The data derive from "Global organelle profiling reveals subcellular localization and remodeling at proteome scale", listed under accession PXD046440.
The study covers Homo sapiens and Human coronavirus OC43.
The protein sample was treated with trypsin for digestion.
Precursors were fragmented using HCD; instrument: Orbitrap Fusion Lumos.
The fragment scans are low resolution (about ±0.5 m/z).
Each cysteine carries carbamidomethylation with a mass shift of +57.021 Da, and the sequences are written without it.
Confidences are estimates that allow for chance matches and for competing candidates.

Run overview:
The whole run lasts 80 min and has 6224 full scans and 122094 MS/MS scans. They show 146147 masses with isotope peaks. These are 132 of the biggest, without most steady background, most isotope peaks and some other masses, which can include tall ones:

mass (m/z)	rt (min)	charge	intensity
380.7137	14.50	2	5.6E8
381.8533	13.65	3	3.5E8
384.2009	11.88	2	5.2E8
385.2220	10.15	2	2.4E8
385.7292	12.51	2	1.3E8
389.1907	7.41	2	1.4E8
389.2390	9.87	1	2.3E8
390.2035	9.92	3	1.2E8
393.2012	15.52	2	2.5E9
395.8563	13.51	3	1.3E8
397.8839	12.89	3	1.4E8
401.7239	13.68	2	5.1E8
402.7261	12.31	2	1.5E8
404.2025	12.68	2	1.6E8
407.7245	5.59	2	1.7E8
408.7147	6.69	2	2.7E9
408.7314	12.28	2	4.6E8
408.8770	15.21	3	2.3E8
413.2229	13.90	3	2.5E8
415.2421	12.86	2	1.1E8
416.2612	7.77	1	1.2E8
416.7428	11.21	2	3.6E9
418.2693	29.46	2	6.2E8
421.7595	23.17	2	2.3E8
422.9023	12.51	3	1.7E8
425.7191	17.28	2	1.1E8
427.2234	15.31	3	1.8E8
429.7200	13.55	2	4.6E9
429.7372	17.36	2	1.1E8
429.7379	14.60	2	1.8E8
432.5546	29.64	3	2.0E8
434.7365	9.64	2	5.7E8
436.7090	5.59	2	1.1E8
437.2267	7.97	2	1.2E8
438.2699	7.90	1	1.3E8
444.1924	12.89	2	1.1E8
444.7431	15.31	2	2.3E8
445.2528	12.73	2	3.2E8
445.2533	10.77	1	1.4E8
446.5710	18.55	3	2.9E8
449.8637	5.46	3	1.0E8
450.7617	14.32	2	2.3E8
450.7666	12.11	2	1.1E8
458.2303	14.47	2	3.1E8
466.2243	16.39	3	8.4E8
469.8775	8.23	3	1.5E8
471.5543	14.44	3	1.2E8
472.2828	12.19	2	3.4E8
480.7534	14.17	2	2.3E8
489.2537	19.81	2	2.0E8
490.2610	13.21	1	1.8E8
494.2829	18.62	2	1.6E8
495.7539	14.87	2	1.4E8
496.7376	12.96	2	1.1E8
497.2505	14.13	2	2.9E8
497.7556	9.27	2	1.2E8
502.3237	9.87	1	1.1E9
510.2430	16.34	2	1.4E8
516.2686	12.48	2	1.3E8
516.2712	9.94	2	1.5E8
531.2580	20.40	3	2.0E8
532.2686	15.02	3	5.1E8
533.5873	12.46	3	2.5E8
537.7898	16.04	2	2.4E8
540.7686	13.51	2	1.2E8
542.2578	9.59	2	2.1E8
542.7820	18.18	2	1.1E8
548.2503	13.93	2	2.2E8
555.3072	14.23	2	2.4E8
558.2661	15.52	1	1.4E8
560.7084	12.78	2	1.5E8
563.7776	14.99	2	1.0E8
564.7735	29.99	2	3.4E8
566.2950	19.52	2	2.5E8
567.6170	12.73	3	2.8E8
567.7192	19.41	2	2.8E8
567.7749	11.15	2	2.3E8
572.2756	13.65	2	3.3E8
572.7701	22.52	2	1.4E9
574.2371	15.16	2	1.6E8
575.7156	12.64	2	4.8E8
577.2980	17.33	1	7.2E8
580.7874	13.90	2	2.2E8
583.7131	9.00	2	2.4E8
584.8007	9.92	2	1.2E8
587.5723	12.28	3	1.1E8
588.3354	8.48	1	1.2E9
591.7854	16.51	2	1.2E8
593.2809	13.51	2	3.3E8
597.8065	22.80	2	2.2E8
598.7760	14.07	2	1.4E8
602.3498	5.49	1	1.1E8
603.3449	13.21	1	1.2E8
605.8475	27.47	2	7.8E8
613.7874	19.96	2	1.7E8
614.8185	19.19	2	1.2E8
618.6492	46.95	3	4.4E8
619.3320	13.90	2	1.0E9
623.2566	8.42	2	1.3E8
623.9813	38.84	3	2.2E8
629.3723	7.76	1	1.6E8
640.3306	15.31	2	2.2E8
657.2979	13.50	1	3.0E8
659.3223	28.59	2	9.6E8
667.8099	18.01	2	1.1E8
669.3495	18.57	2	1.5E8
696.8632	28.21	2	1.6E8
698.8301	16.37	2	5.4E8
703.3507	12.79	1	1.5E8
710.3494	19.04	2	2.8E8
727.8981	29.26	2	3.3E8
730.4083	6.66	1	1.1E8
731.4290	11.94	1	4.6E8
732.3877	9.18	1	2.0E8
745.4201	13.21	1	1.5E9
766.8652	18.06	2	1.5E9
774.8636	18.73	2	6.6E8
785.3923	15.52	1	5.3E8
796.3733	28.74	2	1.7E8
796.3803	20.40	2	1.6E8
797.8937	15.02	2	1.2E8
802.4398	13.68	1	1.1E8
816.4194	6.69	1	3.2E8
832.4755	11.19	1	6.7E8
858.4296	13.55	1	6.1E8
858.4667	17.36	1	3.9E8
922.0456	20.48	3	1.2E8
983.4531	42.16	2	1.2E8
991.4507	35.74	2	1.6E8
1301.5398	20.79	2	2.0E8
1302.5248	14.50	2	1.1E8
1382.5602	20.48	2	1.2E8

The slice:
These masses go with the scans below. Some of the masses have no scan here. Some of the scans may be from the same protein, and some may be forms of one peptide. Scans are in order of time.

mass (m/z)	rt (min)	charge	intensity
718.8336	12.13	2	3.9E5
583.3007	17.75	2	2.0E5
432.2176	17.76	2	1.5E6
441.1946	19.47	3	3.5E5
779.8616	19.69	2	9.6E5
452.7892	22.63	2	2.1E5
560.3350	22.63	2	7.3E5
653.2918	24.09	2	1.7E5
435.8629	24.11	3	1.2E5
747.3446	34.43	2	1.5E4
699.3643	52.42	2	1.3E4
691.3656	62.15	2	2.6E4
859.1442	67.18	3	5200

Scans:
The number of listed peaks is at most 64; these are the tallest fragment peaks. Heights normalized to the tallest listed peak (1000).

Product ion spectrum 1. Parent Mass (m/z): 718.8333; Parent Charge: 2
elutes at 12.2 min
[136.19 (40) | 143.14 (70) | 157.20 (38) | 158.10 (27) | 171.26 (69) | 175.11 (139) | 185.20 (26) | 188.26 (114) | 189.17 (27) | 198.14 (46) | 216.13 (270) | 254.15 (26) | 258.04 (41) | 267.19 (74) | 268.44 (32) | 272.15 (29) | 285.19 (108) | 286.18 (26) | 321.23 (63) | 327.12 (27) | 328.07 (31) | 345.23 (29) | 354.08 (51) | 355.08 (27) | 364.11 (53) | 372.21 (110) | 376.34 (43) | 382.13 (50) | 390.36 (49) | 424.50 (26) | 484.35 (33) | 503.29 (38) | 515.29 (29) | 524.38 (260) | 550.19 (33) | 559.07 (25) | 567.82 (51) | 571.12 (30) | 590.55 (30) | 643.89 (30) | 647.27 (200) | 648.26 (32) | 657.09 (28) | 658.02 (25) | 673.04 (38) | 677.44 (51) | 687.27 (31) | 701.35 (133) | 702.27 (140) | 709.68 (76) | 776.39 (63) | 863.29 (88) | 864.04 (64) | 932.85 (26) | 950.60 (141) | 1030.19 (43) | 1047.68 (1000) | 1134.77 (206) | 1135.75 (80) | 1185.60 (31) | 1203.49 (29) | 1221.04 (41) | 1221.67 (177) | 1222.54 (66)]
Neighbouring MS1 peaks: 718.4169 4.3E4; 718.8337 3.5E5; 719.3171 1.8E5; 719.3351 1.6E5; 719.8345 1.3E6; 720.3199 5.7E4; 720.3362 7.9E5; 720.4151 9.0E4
Proposed peptide: NTSSPSSEGSLSQR
Conf.: 0.99
Peak identities: [(175.11, "y1"), (503.29, "y4"), (590.55, "y5"), (647.27, "y6"), (776.39, "y7"), (863.29, "y8"), (950.60, "y9"), (1047.68, "y10"), (524.38, "y10^2+"), (1221.67, "y12"), (216.13, "b2"), (157.20, "y1-18"), (198.14, "b2-18"), (372.21, "b4-18"), (188.26, "a2"), (285.19, "b3-18 or y2-18"), (1134.77, "y11 or b12"), (648.26, "y6 iso1"), (1222.54, "y12 iso1")]

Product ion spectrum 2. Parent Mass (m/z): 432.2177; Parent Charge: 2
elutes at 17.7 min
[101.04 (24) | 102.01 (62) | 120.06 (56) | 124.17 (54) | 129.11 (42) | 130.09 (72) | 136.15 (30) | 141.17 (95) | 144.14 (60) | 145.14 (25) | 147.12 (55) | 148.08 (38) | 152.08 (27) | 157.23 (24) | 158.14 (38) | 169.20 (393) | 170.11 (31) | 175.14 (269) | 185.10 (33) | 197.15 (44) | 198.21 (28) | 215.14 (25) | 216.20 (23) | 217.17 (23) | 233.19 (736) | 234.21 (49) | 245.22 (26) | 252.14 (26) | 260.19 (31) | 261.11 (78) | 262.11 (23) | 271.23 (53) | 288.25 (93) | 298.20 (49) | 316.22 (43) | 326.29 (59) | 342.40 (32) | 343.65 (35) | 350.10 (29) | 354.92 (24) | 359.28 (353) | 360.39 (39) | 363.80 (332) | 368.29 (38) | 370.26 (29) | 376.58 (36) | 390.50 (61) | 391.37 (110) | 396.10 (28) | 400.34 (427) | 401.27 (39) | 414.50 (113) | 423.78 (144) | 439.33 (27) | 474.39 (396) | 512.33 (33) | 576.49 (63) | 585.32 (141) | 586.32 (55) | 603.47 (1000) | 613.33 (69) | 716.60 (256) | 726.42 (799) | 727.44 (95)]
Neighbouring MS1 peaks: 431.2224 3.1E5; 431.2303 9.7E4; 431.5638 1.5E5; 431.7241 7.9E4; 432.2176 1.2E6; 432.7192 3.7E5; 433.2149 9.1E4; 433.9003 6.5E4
Proposed peptide: M(ox)IEDAIR
Conf.: 0.99
Peak identities: [(175.14, "y1"), (288.25, "y2"), (359.28, "y3"), (474.39, "y4"), (603.47, "y5"), (716.60, "y6"), (261.11, "b2"), (576.49, "b5"), (157.23, "y1-18"), (585.32, "y5-18"), (233.19, "a2"), (360.39, "y3 iso1")]

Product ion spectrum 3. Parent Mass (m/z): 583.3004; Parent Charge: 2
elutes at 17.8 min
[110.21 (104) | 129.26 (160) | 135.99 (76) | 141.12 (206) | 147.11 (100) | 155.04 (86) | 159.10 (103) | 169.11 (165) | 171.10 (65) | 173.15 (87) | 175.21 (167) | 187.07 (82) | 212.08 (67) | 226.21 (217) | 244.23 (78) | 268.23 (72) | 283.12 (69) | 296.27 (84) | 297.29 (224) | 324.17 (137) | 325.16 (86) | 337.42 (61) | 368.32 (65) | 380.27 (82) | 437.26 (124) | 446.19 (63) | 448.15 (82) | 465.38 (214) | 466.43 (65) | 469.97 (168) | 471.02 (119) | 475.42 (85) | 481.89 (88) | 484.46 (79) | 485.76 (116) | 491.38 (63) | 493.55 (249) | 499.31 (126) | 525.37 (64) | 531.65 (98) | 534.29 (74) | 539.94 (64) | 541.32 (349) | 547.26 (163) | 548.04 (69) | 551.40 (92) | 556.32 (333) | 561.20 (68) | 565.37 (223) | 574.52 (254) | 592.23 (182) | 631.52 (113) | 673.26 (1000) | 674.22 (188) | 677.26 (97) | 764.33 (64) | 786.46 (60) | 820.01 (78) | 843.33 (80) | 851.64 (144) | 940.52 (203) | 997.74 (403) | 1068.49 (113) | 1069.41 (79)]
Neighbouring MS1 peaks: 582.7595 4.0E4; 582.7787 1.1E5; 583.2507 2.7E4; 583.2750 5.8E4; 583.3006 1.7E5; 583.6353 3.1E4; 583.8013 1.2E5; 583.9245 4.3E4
Proposed peptide: PAGPGLPAQSDR
Conf.: 0.99
Peak identities: [(175.21, "y1"), (673.26, "y6"), (337.42, "y6^2+"), (786.46, "y7"), (843.33, "y8"), (940.52, "y9"), (997.74, "y10"), (499.31, "y10^2+"), (1068.49, "y11"), (169.11, "b2"), (226.21, "b3"), (380.27, "b5"), (493.55, "b6"), (475.42, "b6-18"), (141.12, "a2"), (574.52, "precursor-18^2+"), (674.22, "y6 iso1"), (1069.41, "y11 iso1")]

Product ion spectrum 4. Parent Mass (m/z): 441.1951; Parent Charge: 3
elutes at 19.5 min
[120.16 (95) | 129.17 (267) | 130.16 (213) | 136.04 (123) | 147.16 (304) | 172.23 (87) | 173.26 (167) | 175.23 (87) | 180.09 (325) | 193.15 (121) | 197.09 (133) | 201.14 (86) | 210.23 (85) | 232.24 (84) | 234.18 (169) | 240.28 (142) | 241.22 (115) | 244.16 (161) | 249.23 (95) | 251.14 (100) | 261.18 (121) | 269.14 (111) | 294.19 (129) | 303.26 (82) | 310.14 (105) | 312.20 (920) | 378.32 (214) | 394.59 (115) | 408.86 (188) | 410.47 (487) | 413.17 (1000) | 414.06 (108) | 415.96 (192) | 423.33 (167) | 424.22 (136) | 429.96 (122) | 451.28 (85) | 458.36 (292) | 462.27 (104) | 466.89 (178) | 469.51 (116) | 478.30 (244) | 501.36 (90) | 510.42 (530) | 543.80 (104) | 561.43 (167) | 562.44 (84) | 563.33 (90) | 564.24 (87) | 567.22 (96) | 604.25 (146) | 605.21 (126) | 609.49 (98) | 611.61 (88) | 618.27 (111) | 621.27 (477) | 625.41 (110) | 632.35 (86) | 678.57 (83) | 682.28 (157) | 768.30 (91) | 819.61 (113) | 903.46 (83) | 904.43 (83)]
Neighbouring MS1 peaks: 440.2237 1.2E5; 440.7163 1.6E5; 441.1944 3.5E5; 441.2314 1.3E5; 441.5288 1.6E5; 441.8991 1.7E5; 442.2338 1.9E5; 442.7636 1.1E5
Proposed peptide: NGMSLHDCLM(ox)K
Conf.: 0.99
Peak identities: [(147.16, "y1"), (294.19, "y2"), (567.22, "y4"), (682.28, "y5"), (410.47, "y6^2+"), (466.89, "y7^2+"), (510.42, "y8^2+"), (604.25, "y10^2+"), (172.23, "b2"), (303.26, "b3"), (378.32, "b7^2+")]

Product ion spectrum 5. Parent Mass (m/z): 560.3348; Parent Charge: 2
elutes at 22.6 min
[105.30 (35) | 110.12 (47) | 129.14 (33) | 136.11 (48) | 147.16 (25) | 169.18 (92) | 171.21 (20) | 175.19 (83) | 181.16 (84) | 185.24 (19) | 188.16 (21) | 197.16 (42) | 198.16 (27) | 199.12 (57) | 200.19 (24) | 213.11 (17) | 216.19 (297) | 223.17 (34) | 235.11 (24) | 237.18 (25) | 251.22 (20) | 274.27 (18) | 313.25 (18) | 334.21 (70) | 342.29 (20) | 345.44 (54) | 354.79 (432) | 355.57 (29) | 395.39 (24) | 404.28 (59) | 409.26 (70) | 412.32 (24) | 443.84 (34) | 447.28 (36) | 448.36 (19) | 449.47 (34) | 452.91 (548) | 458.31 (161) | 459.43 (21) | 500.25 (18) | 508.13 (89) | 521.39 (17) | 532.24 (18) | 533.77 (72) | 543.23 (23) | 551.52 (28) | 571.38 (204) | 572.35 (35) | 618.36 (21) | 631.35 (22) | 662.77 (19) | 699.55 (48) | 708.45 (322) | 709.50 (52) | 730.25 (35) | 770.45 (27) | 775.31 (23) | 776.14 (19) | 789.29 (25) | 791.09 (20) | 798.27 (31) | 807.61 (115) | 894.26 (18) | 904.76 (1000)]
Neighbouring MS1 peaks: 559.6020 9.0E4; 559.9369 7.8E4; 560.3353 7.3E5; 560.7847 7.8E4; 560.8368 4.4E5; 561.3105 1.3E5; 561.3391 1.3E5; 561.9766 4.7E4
Proposed peptide: SQPVHILAVR
Conf.: 0.99
Peak identities: [(175.19, "y1"), (274.27, "y2"), (345.44, "y3"), (458.31, "y4"), (571.38, "y5"), (708.45, "y6"), (354.79, "y6^2+"), (807.61, "y7"), (904.76, "y8"), (452.91, "y8^2+"), (216.19, "b2"), (313.25, "b3"), (412.32, "b4"), (199.12, "b2-17"), (395.39, "b4-17"), (188.16, "a2"), (110.12, "Imm-H"), (459.43, "y4 iso1"), (572.35, "y5 iso1"), (709.50, "y6 iso1")]

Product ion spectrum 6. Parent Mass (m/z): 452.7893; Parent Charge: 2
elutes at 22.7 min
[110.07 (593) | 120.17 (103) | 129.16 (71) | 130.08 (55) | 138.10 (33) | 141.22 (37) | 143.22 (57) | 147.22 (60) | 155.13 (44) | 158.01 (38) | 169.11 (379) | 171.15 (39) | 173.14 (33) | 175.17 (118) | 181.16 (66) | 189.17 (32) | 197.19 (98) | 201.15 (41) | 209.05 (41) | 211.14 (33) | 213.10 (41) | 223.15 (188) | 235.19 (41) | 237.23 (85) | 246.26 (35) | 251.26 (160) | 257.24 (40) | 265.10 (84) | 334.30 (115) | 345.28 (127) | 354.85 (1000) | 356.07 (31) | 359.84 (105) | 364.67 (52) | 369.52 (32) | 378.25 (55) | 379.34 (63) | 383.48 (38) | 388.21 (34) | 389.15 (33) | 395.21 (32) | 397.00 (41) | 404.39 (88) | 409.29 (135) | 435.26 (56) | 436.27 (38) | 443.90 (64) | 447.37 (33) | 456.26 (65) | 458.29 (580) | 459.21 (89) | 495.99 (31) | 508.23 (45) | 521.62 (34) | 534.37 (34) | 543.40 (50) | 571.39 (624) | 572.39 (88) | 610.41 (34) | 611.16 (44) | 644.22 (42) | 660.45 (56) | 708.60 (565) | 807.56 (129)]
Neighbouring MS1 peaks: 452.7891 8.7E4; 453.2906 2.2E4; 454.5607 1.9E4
Compared with scan 5, the neutral mass is about 215.09 Da lighter. The two peak together, so the shorter may have broken off the longer in the ion source. The peaks in common include that scan's y1, y3, y4, y5, y6, y6^2+ and y7. Moved by the same mass: scan 5's b4 to 197.19 (b2 here).
Proposed peptide: PVHILAVR
Conf.: 0.99
Peak identities: [(175.17, "y1"), (345.28, "y3"), (458.29, "y4"), (571.39, "y5"), (708.60, "y6"), (354.85, "y6^2+"), (807.56, "y7"), (404.39, "y7^2+"), (197.19, "b2"), (334.30, "b3"), (447.37, "b4"), (257.24, "y2-17"), (169.11, "a2"), (110.07, "Imm-H"), (459.21, "y4 iso1"), (572.39, "y5 iso1")]

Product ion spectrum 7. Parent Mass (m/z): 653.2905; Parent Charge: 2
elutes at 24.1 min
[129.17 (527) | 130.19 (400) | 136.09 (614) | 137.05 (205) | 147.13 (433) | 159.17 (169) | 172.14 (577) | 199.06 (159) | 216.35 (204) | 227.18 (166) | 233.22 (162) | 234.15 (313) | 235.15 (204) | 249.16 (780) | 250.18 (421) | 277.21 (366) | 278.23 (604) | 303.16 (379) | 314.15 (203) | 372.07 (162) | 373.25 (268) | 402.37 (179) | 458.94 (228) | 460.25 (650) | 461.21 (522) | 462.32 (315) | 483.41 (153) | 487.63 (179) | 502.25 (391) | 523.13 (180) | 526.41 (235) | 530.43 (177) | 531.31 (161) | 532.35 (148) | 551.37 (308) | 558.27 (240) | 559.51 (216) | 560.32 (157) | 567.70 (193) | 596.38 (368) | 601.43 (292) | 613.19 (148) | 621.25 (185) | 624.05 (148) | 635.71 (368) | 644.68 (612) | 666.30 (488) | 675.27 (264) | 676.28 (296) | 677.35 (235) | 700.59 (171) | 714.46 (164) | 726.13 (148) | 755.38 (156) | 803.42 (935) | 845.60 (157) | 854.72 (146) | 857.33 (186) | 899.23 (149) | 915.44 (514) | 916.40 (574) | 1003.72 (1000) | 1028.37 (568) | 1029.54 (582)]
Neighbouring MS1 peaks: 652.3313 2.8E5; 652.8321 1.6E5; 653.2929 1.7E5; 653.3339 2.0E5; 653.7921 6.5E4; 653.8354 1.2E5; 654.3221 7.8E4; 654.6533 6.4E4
Against scan 4, this peptide measures about 16.00 Da lighter. Shared peaks include that scan's b2, b3 and y1. Moved by the same mass, divided by the ion's charge: that scan's y2 to 278.23, y4 to 551.37, y5 to 666.30, y6^2+ to 402.37, y7^2+ to 458.94.
Proposed peptide: NGMSLHDCLMK
Conf.: 0.99
Peak identities: [(147.13, "y1"), (278.23, "y2"), (551.37, "y4"), (666.30, "y5"), (803.42, "y6"), (402.37, "y6^2+"), (916.40, "y7"), (458.94, "y7^2+"), (1003.72, "y8"), (502.25, "y8^2+"), (596.38, "y10^2+"), (172.14, "b2"), (303.16, "b3"), (755.38, "b7"), (915.44, "b8"), (1028.37, "b9"), (129.17, "y1-18"), (373.25, "y3-18 or b4-17"), (644.68, "precursor-18^2+")]

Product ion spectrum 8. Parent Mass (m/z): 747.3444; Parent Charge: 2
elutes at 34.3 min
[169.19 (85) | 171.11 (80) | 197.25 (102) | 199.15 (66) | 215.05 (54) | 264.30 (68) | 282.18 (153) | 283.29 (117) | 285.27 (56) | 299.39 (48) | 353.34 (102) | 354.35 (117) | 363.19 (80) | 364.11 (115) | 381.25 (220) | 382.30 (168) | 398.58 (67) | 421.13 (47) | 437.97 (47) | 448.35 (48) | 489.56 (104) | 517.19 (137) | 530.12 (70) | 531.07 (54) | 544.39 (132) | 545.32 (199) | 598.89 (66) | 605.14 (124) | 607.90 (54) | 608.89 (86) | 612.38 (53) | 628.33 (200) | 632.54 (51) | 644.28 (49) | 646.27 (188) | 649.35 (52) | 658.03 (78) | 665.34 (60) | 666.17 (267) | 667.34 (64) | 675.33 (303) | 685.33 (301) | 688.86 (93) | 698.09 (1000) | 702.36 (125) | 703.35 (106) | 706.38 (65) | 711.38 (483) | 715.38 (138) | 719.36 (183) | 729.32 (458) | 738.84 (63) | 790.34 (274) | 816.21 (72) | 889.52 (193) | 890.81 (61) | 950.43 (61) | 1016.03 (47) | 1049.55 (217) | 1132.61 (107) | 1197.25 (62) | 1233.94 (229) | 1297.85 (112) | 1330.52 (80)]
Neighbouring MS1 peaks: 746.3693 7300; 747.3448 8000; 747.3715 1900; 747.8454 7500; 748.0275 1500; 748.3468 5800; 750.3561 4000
Proposed peptide: VPTM(ox)CVDWSNIR
Conf.: 0.99
Peak identities: [(675.33, "y5"), (790.34, "y6"), (889.52, "y7"), (1049.55, "y8"), (598.89, "y9^2+"), (649.35, "y10^2+"), (698.09, "y11^2+"), (197.25, "b2"), (605.14, "b5"), (688.86, "y11-18^2+"), (169.19, "a2")]

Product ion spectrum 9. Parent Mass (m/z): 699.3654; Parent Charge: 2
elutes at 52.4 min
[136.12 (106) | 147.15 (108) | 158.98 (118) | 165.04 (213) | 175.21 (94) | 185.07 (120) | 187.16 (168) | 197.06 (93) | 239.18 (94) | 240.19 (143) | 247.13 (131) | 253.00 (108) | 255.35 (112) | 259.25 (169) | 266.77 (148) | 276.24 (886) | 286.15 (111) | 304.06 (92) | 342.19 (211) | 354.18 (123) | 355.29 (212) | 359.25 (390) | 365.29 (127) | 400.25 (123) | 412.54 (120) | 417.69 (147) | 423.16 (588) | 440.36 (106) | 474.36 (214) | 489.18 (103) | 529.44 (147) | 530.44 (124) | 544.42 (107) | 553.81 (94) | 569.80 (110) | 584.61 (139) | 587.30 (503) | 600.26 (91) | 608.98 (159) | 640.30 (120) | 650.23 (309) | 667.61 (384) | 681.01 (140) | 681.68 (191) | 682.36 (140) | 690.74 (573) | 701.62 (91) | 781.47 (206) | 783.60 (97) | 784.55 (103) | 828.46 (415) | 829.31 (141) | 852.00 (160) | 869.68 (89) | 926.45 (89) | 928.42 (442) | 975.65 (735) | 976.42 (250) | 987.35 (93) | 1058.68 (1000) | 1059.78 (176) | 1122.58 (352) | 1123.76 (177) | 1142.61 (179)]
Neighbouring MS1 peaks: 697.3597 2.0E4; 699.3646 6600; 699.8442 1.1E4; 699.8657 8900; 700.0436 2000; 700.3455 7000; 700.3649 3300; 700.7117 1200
Proposed peptide: FQM(ox)FQLIDIAR
Conf.: 0.99
Peak identities: [(175.21, "y1"), (359.25, "y3"), (474.36, "y4"), (587.30, "y5"), (828.46, "y7"), (975.65, "y8"), (1122.58, "y9"), (276.24, "b2"), (423.16, "b3"), (690.74, "precursor-18^2+"), (829.31, "y7 iso1"), (1123.76, "y9 iso1")]

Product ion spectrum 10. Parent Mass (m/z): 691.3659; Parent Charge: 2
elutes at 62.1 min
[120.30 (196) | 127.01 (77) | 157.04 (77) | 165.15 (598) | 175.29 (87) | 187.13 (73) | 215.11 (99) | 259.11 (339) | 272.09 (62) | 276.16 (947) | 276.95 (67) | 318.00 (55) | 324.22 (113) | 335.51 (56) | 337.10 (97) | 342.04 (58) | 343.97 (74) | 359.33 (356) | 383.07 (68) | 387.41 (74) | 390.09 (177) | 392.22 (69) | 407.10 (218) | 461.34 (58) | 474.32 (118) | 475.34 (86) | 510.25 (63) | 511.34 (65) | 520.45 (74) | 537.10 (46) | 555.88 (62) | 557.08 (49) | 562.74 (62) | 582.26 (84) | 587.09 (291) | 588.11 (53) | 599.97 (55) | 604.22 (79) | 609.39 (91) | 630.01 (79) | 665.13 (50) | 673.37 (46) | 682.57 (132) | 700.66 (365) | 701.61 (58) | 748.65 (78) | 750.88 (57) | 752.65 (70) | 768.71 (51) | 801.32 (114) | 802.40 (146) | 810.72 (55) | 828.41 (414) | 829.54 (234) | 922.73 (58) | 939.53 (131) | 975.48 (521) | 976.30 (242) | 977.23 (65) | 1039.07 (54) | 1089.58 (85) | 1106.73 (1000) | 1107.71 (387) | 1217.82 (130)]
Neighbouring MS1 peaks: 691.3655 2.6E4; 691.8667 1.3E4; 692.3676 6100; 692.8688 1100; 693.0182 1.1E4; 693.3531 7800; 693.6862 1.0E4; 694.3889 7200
Relative to scan 9, this peptide measures about 16.00 Da lighter. The peaks in common include that scan's b2, y1, y3, y4, y5, y7 and y8. Shifted by that mass: that scan's b3 to 407.10, y9 to 1106.73.
Proposed peptide: FQMFQLIDIAR
Conf.: 0.99
Peak identities: [(175.29, "y1"), (359.33, "y3"), (474.32, "y4"), (587.09, "y5"), (700.66, "y6"), (828.41, "y7"), (975.48, "y8"), (1106.73, "y9"), (276.16, "b2"), (407.10, "b3"), (157.04, "y1-18"), (1089.58, "y9-17"), (259.11, "b2-17"), (390.09, "b3-17"), (537.10, "b4-17"), (588.11, "y5 iso1"), (701.61, "y6 iso1"), (829.54, "y7 iso1"), (976.30, "y8 iso1"), (1107.71, "y9 iso1")]

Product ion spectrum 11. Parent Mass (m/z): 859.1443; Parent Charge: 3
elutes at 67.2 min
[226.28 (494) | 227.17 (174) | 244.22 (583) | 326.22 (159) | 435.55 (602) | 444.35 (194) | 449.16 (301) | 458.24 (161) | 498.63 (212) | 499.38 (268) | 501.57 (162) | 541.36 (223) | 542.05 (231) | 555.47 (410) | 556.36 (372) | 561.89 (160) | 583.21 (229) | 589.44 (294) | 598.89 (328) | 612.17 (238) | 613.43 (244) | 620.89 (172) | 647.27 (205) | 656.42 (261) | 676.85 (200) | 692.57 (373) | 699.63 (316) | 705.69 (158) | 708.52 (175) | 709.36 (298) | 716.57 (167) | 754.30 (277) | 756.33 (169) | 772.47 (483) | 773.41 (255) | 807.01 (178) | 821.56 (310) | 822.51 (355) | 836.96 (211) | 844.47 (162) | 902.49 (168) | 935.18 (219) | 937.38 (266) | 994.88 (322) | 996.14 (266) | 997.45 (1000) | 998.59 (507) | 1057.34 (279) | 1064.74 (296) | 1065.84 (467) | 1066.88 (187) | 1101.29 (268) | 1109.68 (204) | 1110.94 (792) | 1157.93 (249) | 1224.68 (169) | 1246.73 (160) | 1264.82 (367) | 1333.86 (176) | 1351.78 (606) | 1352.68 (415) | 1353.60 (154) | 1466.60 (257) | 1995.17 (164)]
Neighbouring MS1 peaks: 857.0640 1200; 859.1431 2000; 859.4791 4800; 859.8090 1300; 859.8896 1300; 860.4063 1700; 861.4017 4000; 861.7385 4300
Proposed peptide: EERPLFPQILSSIELLQHSLPK selected as M+1
Conf.: 0.60
Not ruled out: EERPLFPQ(deam)ILSSIELLQHSLPK 0.25; other 0.15
Peak identities for the first candidate: [(244.22, "y2"), (444.35, "y4"), (709.36, "y6"), (822.51, "y7"), (1064.74, "y9"), (589.44, "y10^2+"), (1264.82, "y11"), (1351.78, "y12"), (676.85, "y12^2+"), (902.49, "y16^2+"), (772.47, "b6"), (435.55, "b7^2+"), (499.38, "b8^2+"), (699.63, "b12^2+"), (756.33, "b13^2+"), (1065.84, "b18^2+"), (1109.68, "b19^2+"), (226.28, "y2-18"), (1246.73, "y11-18"), (1057.34, "b18-18^2+"), (997.45, "b17^2+ or b8"), (773.41, "b6 iso1"), (1352.68, "y12 iso1")]

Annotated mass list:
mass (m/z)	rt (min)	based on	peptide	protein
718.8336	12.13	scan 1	NTSSPSSEGSLSQR	RAF1
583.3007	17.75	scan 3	PAGPGLPAQSDR	GRB10
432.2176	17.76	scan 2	M(ox)IEDAIR	RAF1
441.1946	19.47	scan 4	NGMSLHDCLM(ox)K	RAF1
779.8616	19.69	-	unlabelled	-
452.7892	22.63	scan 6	PVHILAVR	GRB10
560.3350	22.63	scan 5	SQPVHILAVR	GRB10
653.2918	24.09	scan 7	NGMSLHDCLMK	RAF1
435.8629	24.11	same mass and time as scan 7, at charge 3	NGMSLHDCLMK	RAF1
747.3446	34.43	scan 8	VPTM(ox)CVDWSNIR	RAF1
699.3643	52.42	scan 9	FQM(ox)FQLIDIAR	RAF1
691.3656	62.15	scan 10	FQMFQLIDIAR	RAF1
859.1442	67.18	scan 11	EERPLFPQILSSIELLQHSLPK selected as M+1 (modification uncertain)	RAF1

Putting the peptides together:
- Scans 1, 2, 4, 7, 8, 9, 10 and 11: 6 peptides of RAF proto-oncogene serine/threonine-protein kinase (RAF1, P04049). These scans cover residues 74-84, 180-191, 241-254, 276-282, 440-450 and 594-615 of its 648 residues.
- Scans 3, 5 and 6: 3 peptides of Growth factor receptor-bound protein 10 (GRB10, Q13322). These scans cover residues 30-41 and 112-121 of its 594 residues.